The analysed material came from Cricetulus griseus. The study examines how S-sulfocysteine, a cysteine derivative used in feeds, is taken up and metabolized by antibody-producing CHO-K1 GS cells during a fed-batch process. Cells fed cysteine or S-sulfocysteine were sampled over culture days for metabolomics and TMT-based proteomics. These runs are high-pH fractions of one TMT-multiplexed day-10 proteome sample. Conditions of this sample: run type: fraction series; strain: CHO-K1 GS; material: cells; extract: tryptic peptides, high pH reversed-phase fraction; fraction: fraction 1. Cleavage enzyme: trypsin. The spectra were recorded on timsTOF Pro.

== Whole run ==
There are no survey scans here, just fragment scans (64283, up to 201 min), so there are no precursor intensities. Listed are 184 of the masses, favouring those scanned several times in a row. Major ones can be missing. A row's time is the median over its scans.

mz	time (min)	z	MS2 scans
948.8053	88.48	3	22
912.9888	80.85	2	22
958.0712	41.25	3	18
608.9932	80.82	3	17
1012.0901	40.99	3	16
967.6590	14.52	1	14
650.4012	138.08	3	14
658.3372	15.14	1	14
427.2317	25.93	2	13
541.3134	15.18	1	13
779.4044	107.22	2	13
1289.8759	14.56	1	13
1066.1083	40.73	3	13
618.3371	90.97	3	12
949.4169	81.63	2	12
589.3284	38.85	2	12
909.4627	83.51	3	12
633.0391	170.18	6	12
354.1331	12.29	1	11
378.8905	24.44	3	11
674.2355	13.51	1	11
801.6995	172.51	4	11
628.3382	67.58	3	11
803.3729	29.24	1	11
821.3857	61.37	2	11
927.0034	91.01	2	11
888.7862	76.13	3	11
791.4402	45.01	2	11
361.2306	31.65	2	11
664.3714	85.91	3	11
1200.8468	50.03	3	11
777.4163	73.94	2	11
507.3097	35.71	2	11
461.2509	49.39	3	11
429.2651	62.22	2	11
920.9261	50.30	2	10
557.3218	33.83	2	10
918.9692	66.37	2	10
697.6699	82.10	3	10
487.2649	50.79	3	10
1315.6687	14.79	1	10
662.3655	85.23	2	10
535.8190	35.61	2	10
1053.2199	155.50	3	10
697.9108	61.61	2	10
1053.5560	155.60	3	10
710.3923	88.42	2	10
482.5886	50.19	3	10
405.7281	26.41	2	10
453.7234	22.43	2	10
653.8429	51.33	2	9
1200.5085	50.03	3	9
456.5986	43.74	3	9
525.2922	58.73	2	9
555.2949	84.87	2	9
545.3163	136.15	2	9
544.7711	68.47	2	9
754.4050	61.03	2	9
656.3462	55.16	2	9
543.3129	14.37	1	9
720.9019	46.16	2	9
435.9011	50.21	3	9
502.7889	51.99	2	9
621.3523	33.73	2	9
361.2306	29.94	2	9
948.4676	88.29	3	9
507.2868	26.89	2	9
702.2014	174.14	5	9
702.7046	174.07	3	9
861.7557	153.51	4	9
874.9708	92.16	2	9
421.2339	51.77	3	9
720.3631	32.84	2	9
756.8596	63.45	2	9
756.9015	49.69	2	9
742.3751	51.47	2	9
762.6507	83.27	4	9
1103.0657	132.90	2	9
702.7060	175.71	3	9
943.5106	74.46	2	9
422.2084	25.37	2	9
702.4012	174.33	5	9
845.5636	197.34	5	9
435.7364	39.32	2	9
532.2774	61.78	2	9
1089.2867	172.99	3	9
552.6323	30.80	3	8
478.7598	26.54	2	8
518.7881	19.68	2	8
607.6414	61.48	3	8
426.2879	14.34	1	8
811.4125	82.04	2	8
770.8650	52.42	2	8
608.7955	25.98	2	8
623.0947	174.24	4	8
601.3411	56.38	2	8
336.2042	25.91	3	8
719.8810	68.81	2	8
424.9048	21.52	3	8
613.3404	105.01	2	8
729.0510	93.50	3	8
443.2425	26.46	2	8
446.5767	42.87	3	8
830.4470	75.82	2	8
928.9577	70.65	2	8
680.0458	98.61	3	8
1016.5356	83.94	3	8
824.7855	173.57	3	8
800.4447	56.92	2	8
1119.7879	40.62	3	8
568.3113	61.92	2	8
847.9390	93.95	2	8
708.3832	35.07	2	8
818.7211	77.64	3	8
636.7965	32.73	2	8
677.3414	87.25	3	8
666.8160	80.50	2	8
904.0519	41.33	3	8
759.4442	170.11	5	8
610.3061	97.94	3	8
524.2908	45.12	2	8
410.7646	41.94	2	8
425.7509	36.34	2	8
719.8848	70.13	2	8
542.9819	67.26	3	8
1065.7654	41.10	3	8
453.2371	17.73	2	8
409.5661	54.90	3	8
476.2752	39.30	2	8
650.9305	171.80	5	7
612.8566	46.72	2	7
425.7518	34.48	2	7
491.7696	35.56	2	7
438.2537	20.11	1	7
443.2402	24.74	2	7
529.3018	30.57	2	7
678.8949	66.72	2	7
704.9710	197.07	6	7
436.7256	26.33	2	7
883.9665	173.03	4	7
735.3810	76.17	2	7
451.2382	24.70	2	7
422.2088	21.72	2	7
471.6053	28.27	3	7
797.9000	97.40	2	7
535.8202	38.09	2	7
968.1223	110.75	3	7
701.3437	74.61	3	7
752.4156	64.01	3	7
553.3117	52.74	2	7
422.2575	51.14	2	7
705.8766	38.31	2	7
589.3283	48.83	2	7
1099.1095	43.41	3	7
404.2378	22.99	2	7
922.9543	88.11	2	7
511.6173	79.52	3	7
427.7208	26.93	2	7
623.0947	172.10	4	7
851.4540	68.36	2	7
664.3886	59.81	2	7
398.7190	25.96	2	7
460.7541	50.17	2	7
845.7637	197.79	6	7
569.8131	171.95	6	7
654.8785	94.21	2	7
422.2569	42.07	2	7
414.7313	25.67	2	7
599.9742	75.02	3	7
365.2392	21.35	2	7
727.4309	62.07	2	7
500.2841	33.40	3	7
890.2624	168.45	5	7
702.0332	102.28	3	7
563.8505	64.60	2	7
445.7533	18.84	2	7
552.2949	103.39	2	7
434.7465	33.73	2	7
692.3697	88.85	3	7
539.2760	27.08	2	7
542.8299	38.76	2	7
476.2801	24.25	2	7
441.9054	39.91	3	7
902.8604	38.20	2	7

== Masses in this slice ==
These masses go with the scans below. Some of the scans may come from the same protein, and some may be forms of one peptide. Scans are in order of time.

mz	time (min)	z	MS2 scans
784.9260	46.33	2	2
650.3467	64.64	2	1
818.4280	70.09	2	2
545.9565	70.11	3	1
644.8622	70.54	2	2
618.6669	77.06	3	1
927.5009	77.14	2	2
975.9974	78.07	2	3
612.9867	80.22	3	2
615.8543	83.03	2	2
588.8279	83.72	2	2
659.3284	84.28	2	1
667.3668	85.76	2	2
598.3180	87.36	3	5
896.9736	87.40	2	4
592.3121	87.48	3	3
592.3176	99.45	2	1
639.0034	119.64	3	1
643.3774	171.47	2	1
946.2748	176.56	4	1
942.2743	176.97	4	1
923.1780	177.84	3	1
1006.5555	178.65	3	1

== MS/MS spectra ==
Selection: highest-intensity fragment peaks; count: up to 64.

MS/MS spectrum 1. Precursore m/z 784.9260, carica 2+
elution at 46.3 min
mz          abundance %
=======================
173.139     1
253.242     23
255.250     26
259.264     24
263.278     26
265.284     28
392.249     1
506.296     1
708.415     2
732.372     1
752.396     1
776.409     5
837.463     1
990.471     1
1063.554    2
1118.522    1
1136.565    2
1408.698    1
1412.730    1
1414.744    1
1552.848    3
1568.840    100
Proposed peptides:
- (+304.21)-SNPEEEQK(+304.21), 0.90
Fragment ions:
392.249 b1
506.296 b2
708.415 y3
732.372 b4
776.409 parent-NH3^2+
837.463 y4
990.471 b6
1063.554 y6
1118.522 b7
1568.840 parent

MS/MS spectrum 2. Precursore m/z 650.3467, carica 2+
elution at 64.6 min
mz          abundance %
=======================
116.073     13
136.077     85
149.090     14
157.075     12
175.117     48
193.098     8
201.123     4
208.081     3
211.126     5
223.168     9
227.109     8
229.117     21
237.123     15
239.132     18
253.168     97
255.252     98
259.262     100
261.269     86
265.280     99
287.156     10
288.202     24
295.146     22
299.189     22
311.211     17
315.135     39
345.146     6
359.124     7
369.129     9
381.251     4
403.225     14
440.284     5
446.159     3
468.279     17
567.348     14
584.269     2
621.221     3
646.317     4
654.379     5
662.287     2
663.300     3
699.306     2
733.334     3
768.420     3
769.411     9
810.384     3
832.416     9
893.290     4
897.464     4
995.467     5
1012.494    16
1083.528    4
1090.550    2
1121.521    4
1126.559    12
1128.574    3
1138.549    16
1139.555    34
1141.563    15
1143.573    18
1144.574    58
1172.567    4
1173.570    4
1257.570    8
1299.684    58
Proposed peptides:
- (+304.21)-YVSNEDLR, 0.99
Fragment ions:
136.077 imm Y
175.117 y1
288.202 y2
403.225 y3
440.284 a1
468.279 b1
567.348 b2
646.317 y5
654.379 b3
768.420 b4
832.416 y7
897.464 b5
995.467 b6-NH3
1012.494 b6
1299.684 parent

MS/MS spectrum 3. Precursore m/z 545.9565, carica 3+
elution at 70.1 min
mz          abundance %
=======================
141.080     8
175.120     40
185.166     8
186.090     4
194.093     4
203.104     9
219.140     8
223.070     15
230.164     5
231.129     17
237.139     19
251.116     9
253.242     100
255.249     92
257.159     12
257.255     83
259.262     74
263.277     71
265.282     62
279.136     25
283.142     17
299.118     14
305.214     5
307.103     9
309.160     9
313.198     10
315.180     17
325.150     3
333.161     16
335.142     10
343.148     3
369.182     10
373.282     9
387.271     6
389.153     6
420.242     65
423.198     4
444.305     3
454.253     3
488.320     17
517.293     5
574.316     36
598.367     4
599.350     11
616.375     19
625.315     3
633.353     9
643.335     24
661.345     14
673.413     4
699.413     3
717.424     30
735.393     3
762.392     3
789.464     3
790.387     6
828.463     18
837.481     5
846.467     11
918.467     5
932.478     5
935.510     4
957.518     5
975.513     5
Proposed peptides:
- (+304.21)-DPGSEETQTLVR, 0.99
Fragment ions:
175.120 y1
257.159 y2-NH3
305.214 tag ion
387.271 y3
420.242 b1
488.320 y4
517.293 b2
574.316 b3
598.367 y5-H2O
599.350 y5-NH3
616.375 y5
633.353 a4
643.335 b4-H2O
661.345 b4
699.413 y6-H2O
717.424 y6
762.392 a5
790.387 b5
828.463 y7-H2O
846.467 y7
975.513 y8

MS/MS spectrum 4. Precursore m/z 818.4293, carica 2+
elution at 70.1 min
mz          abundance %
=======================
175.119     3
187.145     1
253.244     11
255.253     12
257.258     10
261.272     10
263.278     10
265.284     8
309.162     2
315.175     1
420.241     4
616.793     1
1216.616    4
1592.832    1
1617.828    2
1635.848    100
Proposed peptides:
- (+304.21)-DPGSEETQTLVR, 0.60
Fragment ions:
175.119 y1
420.241 b1
1216.616 y11
1635.848 parent

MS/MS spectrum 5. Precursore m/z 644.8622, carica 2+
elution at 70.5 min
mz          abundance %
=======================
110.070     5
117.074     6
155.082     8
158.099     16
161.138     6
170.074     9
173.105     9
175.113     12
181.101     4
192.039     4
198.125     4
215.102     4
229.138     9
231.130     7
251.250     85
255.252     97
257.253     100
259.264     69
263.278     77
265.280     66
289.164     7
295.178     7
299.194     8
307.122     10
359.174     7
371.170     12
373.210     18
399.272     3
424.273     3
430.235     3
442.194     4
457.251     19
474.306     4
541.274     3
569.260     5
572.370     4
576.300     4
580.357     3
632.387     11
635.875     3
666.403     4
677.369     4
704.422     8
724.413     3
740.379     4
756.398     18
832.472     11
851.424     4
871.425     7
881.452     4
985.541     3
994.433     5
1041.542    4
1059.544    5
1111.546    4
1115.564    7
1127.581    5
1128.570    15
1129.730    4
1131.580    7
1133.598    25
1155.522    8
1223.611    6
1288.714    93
Proposed peptides:
- (+304.21)-IDVAEPGQR, 0.55
Fragment ions:
457.251 y4
632.387 b3
756.398 y7
832.472 b5
871.425 y8
1288.714 parent

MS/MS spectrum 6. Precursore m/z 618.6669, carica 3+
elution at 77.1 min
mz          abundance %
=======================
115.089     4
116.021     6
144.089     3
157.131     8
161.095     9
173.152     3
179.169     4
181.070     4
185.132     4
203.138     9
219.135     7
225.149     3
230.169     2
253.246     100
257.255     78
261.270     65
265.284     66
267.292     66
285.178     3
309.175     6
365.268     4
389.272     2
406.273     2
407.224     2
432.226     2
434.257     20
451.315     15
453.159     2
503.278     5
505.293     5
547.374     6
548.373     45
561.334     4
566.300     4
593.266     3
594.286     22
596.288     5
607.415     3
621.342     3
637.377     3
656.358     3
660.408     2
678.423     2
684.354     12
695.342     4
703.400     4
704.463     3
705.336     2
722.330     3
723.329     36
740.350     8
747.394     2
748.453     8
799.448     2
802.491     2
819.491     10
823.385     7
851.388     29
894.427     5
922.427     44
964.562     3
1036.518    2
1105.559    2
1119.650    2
Proposed peptides:
- (+304.21)-EC(+57.02)EQALAAEPK(+304.21), 0.99
Fragment ions:
434.257 b1
451.315 y1
548.373 y2
594.286 b2
695.342 a3
723.329 b3
748.453 y4
819.491 y5
851.388 b4
894.427 a5
922.427 b5

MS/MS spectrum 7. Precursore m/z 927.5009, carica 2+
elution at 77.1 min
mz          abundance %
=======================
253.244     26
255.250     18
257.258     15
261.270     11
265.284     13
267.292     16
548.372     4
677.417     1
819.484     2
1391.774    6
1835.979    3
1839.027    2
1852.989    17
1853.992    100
Proposed peptides:
- (+304.21)-EC(+57.02)EQALAAEPK(+304.21), 0.85
Fragment ions:
548.372 y2
677.417 y3
819.484 y5
1853.992 parent

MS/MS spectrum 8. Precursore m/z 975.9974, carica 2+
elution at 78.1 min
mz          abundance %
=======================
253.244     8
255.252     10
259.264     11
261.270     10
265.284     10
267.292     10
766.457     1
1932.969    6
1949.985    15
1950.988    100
Proposed peptides:
- (+304.21)-NNASTDYDLSDK(+304.21), 0.60
Fragment ions:
766.457 y4
1950.988 parent

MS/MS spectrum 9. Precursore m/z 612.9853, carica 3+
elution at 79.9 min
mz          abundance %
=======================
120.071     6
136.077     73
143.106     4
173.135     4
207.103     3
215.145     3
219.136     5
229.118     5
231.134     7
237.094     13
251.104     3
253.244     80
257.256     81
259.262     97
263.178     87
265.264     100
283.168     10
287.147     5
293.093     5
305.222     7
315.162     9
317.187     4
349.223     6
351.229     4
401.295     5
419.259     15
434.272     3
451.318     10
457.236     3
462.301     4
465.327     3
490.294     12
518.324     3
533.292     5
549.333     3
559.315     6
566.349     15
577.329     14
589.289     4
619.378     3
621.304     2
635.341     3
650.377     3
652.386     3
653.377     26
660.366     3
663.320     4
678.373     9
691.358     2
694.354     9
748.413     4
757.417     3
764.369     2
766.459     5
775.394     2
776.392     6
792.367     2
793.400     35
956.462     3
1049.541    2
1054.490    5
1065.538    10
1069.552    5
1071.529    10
Proposed peptides:
- (+304.21)-NASTDYDLSDK(+304.21), 0.99
Fragment ions:
136.077 imm Y
419.259 b1
451.318 y1
462.301 a2
490.294 b2
549.333 a3
559.315 b3-H2O
566.349 y2
577.329 b3
650.377 a4
653.377 y3
660.366 b4-H2O
678.373 b4
766.459 y4
775.394 b5-H2O
793.400 b5
956.462 b6

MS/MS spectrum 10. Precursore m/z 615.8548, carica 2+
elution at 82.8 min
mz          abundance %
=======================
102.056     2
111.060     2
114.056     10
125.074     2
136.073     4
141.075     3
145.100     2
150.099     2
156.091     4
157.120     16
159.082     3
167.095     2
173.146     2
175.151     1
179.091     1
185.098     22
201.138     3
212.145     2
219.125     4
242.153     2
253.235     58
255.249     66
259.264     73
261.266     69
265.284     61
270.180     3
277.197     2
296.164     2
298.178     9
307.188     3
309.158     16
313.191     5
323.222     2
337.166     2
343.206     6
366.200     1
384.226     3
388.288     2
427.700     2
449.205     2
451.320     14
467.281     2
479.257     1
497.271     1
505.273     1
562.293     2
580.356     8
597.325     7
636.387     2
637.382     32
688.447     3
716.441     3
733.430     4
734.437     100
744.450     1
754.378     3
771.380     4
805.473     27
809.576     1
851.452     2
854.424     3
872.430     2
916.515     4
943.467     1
Proposed peptides:
- (+42.01)-AALQAPGEK(+304.21), 0.99
Fragment ions:
102.056 imm E
114.056 b1
270.180 a3
298.178 b3
384.226 ALQA internal
451.320 y1
479.257 b5-H2O
497.271 b5
580.356 y2
637.382 y3
734.437 y4
805.473 y5
916.515 y6-NH3

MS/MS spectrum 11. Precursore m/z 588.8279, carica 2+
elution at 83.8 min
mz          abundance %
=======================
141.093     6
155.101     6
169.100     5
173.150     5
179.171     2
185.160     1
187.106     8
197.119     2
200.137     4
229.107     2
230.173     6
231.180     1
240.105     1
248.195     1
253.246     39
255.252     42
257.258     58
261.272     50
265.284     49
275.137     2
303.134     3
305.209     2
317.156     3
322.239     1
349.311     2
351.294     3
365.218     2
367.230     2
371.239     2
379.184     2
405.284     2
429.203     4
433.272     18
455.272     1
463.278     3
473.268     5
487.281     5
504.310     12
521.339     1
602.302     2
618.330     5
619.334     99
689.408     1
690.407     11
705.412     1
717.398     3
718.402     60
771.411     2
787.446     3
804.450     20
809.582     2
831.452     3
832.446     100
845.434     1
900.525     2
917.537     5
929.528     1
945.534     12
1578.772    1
Proposed peptides:
- (+304.21)-QADVNLVN, 0.95
Fragment ions:
405.284 a1
433.272 b1
487.281 b2-NH3
504.310 b2
602.302 b3-NH3
619.334 b3
690.407 a4
718.402 b4
804.450 a5
832.446 b5
917.537 a6
945.534 b6

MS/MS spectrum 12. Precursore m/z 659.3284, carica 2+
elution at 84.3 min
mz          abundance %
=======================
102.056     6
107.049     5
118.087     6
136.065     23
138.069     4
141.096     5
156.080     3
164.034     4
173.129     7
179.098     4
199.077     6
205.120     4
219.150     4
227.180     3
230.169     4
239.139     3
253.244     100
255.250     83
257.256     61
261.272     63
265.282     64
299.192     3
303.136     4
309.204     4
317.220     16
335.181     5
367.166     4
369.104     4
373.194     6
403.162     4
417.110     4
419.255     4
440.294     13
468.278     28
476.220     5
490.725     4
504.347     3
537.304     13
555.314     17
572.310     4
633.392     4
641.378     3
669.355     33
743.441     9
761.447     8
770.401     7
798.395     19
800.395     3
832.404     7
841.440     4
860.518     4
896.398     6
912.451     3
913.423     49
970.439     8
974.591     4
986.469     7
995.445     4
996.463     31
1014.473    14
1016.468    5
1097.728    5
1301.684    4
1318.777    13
Proposed peptides:
- (+304.21)-YSNEDTVSV, 0.99
Fragment ions:
102.056 imm E
118.087 y1
205.120 y2
468.278 b1
537.304 b2-H2O
555.314 b2
669.355 b3
770.401 a4
798.395 b4
896.398 b5-NH3
913.423 b5
996.463 b6-H2O
1014.473 b6

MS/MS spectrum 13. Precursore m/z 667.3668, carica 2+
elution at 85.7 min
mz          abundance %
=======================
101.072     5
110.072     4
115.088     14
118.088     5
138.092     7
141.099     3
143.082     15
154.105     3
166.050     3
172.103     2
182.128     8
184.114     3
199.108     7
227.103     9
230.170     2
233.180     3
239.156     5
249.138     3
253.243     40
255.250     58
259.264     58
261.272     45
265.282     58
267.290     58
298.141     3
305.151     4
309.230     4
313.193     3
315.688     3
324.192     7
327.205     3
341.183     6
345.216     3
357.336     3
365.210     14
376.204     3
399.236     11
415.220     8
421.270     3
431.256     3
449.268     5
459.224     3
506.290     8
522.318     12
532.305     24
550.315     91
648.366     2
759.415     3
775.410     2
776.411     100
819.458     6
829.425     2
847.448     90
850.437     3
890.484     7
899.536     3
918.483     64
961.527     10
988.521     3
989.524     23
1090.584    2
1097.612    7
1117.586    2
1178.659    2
Proposed peptides:
- (+304.21)-GSTPEAAAQVV, 0.99
Fragment ions:
101.072 imm Q
115.088 AA-CO internal
118.088 y1
143.082 AA internal
199.108 TP internal
227.103 PE internal
298.141 PEA internal
327.205 y3-H2O
345.216 y3
421.270 a2
431.256 b2-H2O
449.268 b2
522.318 a3
532.305 b3-H2O
550.315 b3
776.411 b5
819.458 a6
847.448 b6
918.483 b7
961.527 a8
989.524 b8
1117.586 b9

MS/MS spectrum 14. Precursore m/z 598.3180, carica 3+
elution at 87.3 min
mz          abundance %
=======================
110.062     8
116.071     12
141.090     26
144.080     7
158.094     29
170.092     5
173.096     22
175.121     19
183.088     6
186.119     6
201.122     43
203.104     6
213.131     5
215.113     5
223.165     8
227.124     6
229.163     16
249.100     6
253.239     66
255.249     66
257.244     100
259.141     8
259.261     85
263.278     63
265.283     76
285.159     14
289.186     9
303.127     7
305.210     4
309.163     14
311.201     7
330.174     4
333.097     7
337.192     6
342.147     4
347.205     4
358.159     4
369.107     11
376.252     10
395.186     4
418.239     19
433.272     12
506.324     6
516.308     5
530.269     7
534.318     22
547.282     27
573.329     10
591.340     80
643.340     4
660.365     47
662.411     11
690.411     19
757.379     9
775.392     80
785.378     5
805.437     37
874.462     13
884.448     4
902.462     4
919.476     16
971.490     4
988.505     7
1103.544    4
Proposed peptides:
- (+304.21)-AGTGVDNVDLEAATR, 0.99
Fragment ions:
158.094 y1-NH3
175.121 y1
259.141 y2-NH3
330.174 y3-NH3
347.205 y3
358.159 DLE internal
376.252 b1
418.239 y4
433.272 b2
506.324 a3
516.308 b3-H2O
534.318 b3
547.282 y5
573.329 b4-H2O
591.340 b4
643.340 y6-NH3
660.365 y6
662.411 a5
690.411 b5
757.379 y7-H2O
775.392 y7
805.437 b6
874.462 y8
902.462 b7-NH3
919.476 b7
971.490 y9-NH3
988.505 y9
1103.544 y10

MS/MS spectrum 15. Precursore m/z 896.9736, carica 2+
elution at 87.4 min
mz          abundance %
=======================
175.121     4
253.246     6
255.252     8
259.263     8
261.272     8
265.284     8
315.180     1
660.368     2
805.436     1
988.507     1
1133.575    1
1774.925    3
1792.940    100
The same neutral mass as scan 14, in a different charge state and at about the same time. The peaks in common include that scan's b6, y1, y6 and y9.
Proposed peptides:
- (+304.21)-AGTGVDNVDLEAATR, 0.60
Fragment ions:
175.121 y1
660.368 y6
805.436 b6
988.507 y9
1133.575 b9
1792.940 parent

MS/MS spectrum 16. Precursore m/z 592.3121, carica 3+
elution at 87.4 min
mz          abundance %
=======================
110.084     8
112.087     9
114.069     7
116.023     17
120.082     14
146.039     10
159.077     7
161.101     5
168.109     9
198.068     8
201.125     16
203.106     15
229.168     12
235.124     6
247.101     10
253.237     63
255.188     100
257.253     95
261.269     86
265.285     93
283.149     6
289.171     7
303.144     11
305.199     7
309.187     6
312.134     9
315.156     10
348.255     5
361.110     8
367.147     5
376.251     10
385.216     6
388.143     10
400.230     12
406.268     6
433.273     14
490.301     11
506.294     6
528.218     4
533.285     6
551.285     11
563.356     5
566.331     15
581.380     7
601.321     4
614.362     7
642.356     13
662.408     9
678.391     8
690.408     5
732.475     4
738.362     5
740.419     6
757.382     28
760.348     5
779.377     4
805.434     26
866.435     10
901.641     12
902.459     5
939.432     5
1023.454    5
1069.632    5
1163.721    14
Proposed peptides:
- (+304.21)-AGTGVDNVDLEAAT(-18.01)R, 0.35
Fragment ions:
112.087 imm R-NH3
348.255 a1
376.251 b1
400.230 y4
433.273 b2
642.356 y6
690.408 b5
757.382 y7
805.434 b6
902.459 b7-NH3

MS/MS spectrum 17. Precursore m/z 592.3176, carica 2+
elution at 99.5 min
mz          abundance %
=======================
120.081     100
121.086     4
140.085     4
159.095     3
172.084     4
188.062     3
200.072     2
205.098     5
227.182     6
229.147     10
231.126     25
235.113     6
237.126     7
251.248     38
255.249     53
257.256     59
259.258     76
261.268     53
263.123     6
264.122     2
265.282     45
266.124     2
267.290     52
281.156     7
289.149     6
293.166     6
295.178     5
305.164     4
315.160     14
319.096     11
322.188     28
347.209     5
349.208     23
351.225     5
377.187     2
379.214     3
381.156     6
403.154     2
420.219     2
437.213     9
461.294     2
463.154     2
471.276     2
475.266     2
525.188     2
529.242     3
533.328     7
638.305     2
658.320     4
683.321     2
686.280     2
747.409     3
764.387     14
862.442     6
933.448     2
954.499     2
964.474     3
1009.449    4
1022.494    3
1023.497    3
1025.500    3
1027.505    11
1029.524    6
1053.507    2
Proposed peptides:
- (+304.21)-DLVDDFR, 0.90
Fragment ions:
120.081 imm F
121.086 imm F isotope
305.164 y2-NH3
322.188 y2
437.213 y3
533.328 b2
747.409 b4
764.387 y6
862.442 b5

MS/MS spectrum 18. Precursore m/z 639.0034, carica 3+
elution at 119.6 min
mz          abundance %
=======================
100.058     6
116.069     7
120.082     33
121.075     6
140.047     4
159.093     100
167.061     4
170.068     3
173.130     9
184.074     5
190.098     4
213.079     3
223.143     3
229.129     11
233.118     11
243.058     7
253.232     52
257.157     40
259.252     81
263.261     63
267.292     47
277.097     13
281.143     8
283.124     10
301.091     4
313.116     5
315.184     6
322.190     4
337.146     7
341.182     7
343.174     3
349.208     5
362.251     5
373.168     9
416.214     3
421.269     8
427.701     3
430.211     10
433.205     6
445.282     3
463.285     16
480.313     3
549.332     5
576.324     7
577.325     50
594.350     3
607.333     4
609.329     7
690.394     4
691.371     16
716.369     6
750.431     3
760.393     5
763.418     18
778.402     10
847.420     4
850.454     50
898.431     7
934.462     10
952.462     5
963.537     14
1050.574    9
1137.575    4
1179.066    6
Proposed peptides:
- (+304.21)-GTNNSSSISGVWVFR, 0.99
Fragment ions:
120.082 imm F
159.093 imm W
322.190 y2
343.174 GVW internal
463.285 b2
549.332 a3
577.325 b3
607.333 y4
691.371 b4
760.393 b5-H2O
763.418 y6
778.402 b5
847.420 b6-H2O
850.454 y7
934.462 b7-H2O
952.462 b7
963.537 y8
1050.574 y9

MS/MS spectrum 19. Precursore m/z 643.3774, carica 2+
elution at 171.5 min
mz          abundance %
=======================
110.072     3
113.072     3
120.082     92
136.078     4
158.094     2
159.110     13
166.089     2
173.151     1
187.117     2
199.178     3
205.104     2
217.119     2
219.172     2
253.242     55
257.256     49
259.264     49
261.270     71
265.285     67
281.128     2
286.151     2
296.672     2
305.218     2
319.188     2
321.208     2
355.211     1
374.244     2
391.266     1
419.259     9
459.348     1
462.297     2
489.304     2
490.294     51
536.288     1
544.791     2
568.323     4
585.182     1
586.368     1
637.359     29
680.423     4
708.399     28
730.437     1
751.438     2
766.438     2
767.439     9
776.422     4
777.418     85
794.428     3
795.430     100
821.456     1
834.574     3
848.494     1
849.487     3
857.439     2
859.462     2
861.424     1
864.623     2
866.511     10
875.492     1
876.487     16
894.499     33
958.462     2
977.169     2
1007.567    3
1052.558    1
Proposed peptides:
- (+304.21)-NAFASVILF, 0.99
Fragment ions:
120.082 imm F
166.089 y1
374.244 y3-H2O
391.266 a1
419.259 b1
462.297 a2
490.294 b2
637.359 b3
708.399 b4
767.439 a5
777.418 b5-H2O
795.430 b5
849.487 y8-H2O
876.487 b6-H2O
894.499 b6
1007.567 b7

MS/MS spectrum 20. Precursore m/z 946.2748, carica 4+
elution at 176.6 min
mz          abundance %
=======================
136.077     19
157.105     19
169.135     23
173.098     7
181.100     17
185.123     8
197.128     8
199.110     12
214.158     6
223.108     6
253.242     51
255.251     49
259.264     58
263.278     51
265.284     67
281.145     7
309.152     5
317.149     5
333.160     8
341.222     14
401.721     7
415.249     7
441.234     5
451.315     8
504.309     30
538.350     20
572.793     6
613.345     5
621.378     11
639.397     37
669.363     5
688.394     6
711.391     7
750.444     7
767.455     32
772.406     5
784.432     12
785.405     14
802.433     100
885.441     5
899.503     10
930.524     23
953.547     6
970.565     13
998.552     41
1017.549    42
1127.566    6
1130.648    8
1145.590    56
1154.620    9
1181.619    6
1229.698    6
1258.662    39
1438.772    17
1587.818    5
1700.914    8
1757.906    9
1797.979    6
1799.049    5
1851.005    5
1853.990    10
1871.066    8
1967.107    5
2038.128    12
Proposed peptides:
- (+304.21)-AQPSNPVM(+15.99)LPTMIGLLAEAGVQLLSYQTSK(+304.21), 0.99
Fragment ions:
136.077 imm Y
197.128 PV internal
451.315 y1
504.309 b2
538.350 y2
621.378 y3-H2O
639.397 y3
688.394 b4
767.455 y4
784.432 b5-H2O
785.405 b5-NH3
802.433 b5
899.503 b6
930.524 y5
970.565 a7
998.552 b7
1017.549 y6
1127.566 b8-H2O
1130.648 y7
1145.590 b8
1258.662 b9
1438.772 b11-H2O
1587.818 b12
1700.914 b13
1757.906 b14
1853.990 b15-NH3
2038.128 b17-NH3

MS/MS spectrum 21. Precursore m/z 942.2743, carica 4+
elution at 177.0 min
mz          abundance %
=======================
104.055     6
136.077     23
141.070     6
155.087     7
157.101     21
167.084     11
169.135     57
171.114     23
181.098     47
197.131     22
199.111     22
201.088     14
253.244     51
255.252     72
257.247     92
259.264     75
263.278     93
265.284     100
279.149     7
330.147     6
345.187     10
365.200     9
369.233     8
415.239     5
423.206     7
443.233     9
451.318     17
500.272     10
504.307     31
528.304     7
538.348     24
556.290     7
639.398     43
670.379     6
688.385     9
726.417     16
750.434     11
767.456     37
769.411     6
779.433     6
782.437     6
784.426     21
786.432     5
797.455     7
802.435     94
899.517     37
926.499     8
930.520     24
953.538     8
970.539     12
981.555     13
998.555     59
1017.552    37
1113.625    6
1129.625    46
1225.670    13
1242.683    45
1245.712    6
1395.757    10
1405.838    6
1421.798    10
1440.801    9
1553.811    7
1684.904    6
Compared with scan 20, this peptide measures about 16.00 Da lighter. The peaks in common include scan 20's b5, b7, y1, y2, y3, y4, y5 and y6. Moved by the same mass: scan 20's b9 to 1242.683, b13 to 1684.904.
Proposed peptides:
- (+304.21)-AQPSNPVMLPTMIGLLAEAGVQLLSYQTSK(+304.21), 0.90
Fragment ions:
136.077 imm Y
330.147 PTM internal
415.239 MIGL internal
443.233 MLPT internal
451.318 y1
500.272 y6-H2O^2+
504.307 b2
538.348 y2
639.398 y3
670.379 b4-H2O
750.434 y4-NH3
767.456 y4
784.426 b5-H2O
802.435 b5
930.520 y5
998.555 b7
1017.552 y6
1242.683 b9
1553.811 b12-H2O
1684.904 b13

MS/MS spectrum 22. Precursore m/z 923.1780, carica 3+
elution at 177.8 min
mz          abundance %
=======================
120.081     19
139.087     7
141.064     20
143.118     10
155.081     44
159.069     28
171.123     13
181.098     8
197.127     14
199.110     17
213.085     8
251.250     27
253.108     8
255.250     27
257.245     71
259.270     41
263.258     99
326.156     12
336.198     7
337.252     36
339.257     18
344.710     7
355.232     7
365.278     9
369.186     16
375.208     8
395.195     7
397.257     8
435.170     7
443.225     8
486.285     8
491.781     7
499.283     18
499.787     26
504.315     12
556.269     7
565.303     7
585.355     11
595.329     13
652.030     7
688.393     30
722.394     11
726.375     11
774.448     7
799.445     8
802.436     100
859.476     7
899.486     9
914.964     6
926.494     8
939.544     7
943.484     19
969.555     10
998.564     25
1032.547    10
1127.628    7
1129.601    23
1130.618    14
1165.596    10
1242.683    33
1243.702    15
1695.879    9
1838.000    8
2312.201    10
Relative to scan 21, this peptide measures about 998.56 Da lighter. The peaks in common include that scan's b2, b5, b7 and b9.
Proposed peptides:
- (+304.21)-AQPSNPVMLPTMIGLLAEAGVQLL, 0.90
Fragment ions:
355.232 y3-H2O
504.315 b2
688.393 b4
774.448 a5
802.436 b5
899.486 b6
998.564 b7
1129.601 b8
1242.683 b9
1838.000 b15-NH3

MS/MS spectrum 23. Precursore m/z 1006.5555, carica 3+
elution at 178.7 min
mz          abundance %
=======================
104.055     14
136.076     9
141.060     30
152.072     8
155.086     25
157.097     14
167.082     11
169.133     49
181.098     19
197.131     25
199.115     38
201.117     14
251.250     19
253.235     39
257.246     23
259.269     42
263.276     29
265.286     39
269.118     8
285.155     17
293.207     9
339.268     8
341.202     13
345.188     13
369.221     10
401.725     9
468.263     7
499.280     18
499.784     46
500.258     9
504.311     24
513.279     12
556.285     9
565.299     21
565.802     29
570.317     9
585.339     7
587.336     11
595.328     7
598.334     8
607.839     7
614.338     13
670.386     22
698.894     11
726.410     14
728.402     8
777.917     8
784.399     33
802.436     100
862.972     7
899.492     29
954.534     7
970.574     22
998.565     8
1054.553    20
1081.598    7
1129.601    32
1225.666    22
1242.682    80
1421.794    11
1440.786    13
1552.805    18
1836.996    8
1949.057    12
Relative to scan 22, the neutral mass is about 250.13 Da heavier. The peaks in common include that scan's b2, b5, b6, b7, b8 and b9.
Proposed peptides:
- (+304.21)-AQPSNPVMLPTMIGLLAEAGVQLLSY, 0.90
Fragment ions:
104.055 imm M
136.076 imm Y
285.155 GVQ internal
500.258 PTMIG internal
504.311 b2
670.386 b4-H2O
802.436 b5
899.492 b6
998.565 b7
1129.601 b8
1225.666 b9-NH3
1242.682 b9
1440.786 b11
1836.996 b15-H2O

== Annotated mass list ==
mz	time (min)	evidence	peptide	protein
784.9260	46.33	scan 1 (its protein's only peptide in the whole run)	(+304.21)-SNPEEEQK(+304.21)	Tripartite motif-containing protein 30A (A0A8C2MFU1) (rests on one peptide)
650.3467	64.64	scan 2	(+304.21)-YVSNEDLR	Eef1g
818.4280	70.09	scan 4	(+304.21)-DPGSEETQTLVR (uncertain)	Eef1g, if the peptide is right
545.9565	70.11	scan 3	(+304.21)-DPGSEETQTLVR	Eef1g
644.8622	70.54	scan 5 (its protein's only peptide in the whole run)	(+304.21)-IDVAEPGQR (uncertain)	Pum1, if the peptide is right (rests on one peptide)
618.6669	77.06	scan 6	(+304.21)-EC(+57.02)EQALAAEPK(+304.21)	Eef1g
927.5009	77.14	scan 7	(+304.21)-EC(+57.02)EQALAAEPK(+304.21)	Eef1g
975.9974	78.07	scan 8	(+304.21)-NNASTDYDLSDK(+304.21) (uncertain)	Rpl3, if the peptide is right
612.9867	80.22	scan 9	(+304.21)-NASTDYDLSDK(+304.21)	Rpl3
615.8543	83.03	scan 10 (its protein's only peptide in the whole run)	(+42.01)-AALQAPGEK(+304.21)	Ubiad1 (rests on one peptide)
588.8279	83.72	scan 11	(+304.21)-QADVNLVN	Phgdh
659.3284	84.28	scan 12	(+304.21)-YSNEDTVSV	Eef1g
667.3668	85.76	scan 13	(+304.21)-GSTPEAAAQVV	Eef1g
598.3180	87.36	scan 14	(+304.21)-AGTGVDNVDLEAATR	Phgdh
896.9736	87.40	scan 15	(+304.21)-AGTGVDNVDLEAATR (uncertain)	Phgdh, if the peptide is right
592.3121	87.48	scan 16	(+304.21)-AGTGVDNVDLEAAT(-18.01)R (only a guess)	Phgdh, if the peptide is right
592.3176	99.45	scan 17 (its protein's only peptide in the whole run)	(+304.21)-DLVDDFR	RAD50-interacting protein 1 (A0A061IIM7) (rests on one peptide)
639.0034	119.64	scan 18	(+304.21)-GTNNSSSISGVWVFR	Eef1g
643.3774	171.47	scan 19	(+304.21)-NAFASVILF	Eef1g
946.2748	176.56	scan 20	(+304.21)-AQPSNPVM(+15.99)LPTMIGLLAEAGVQLLSYQTSK(+304.21)	Phgdh
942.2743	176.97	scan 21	(+304.21)-AQPSNPVMLPTMIGLLAEAGVQLLSYQTSK(+304.21)	Phgdh
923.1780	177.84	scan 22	(+304.21)-AQPSNPVMLPTMIGLLAEAGVQLL	Phgdh
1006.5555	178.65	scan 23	(+304.21)-AQPSNPVMLPTMIGLLAEAGVQLLSY	Phgdh

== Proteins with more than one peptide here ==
- Scans 2, 3, 6, 7, 12, 13, 18 and 19: 7 peptides of Elongation factor 1-gamma (Eef1g, A0A9J7JHW4). These scans cover residues 78-96, 265-275, 297-305, 355-378 and 403-414 of its 437 residues. Scan 4 may belong here too.
- Scans 11, 14, 20, 21, 22 and 23: 5 peptides of D-3-phosphoglycerate dehydrogenase (Phgdh, G3HP75). These scans cover residues 76-90, 385-392 and 470-499 of its 533 residues. Scans 15 and 16 may belong here too.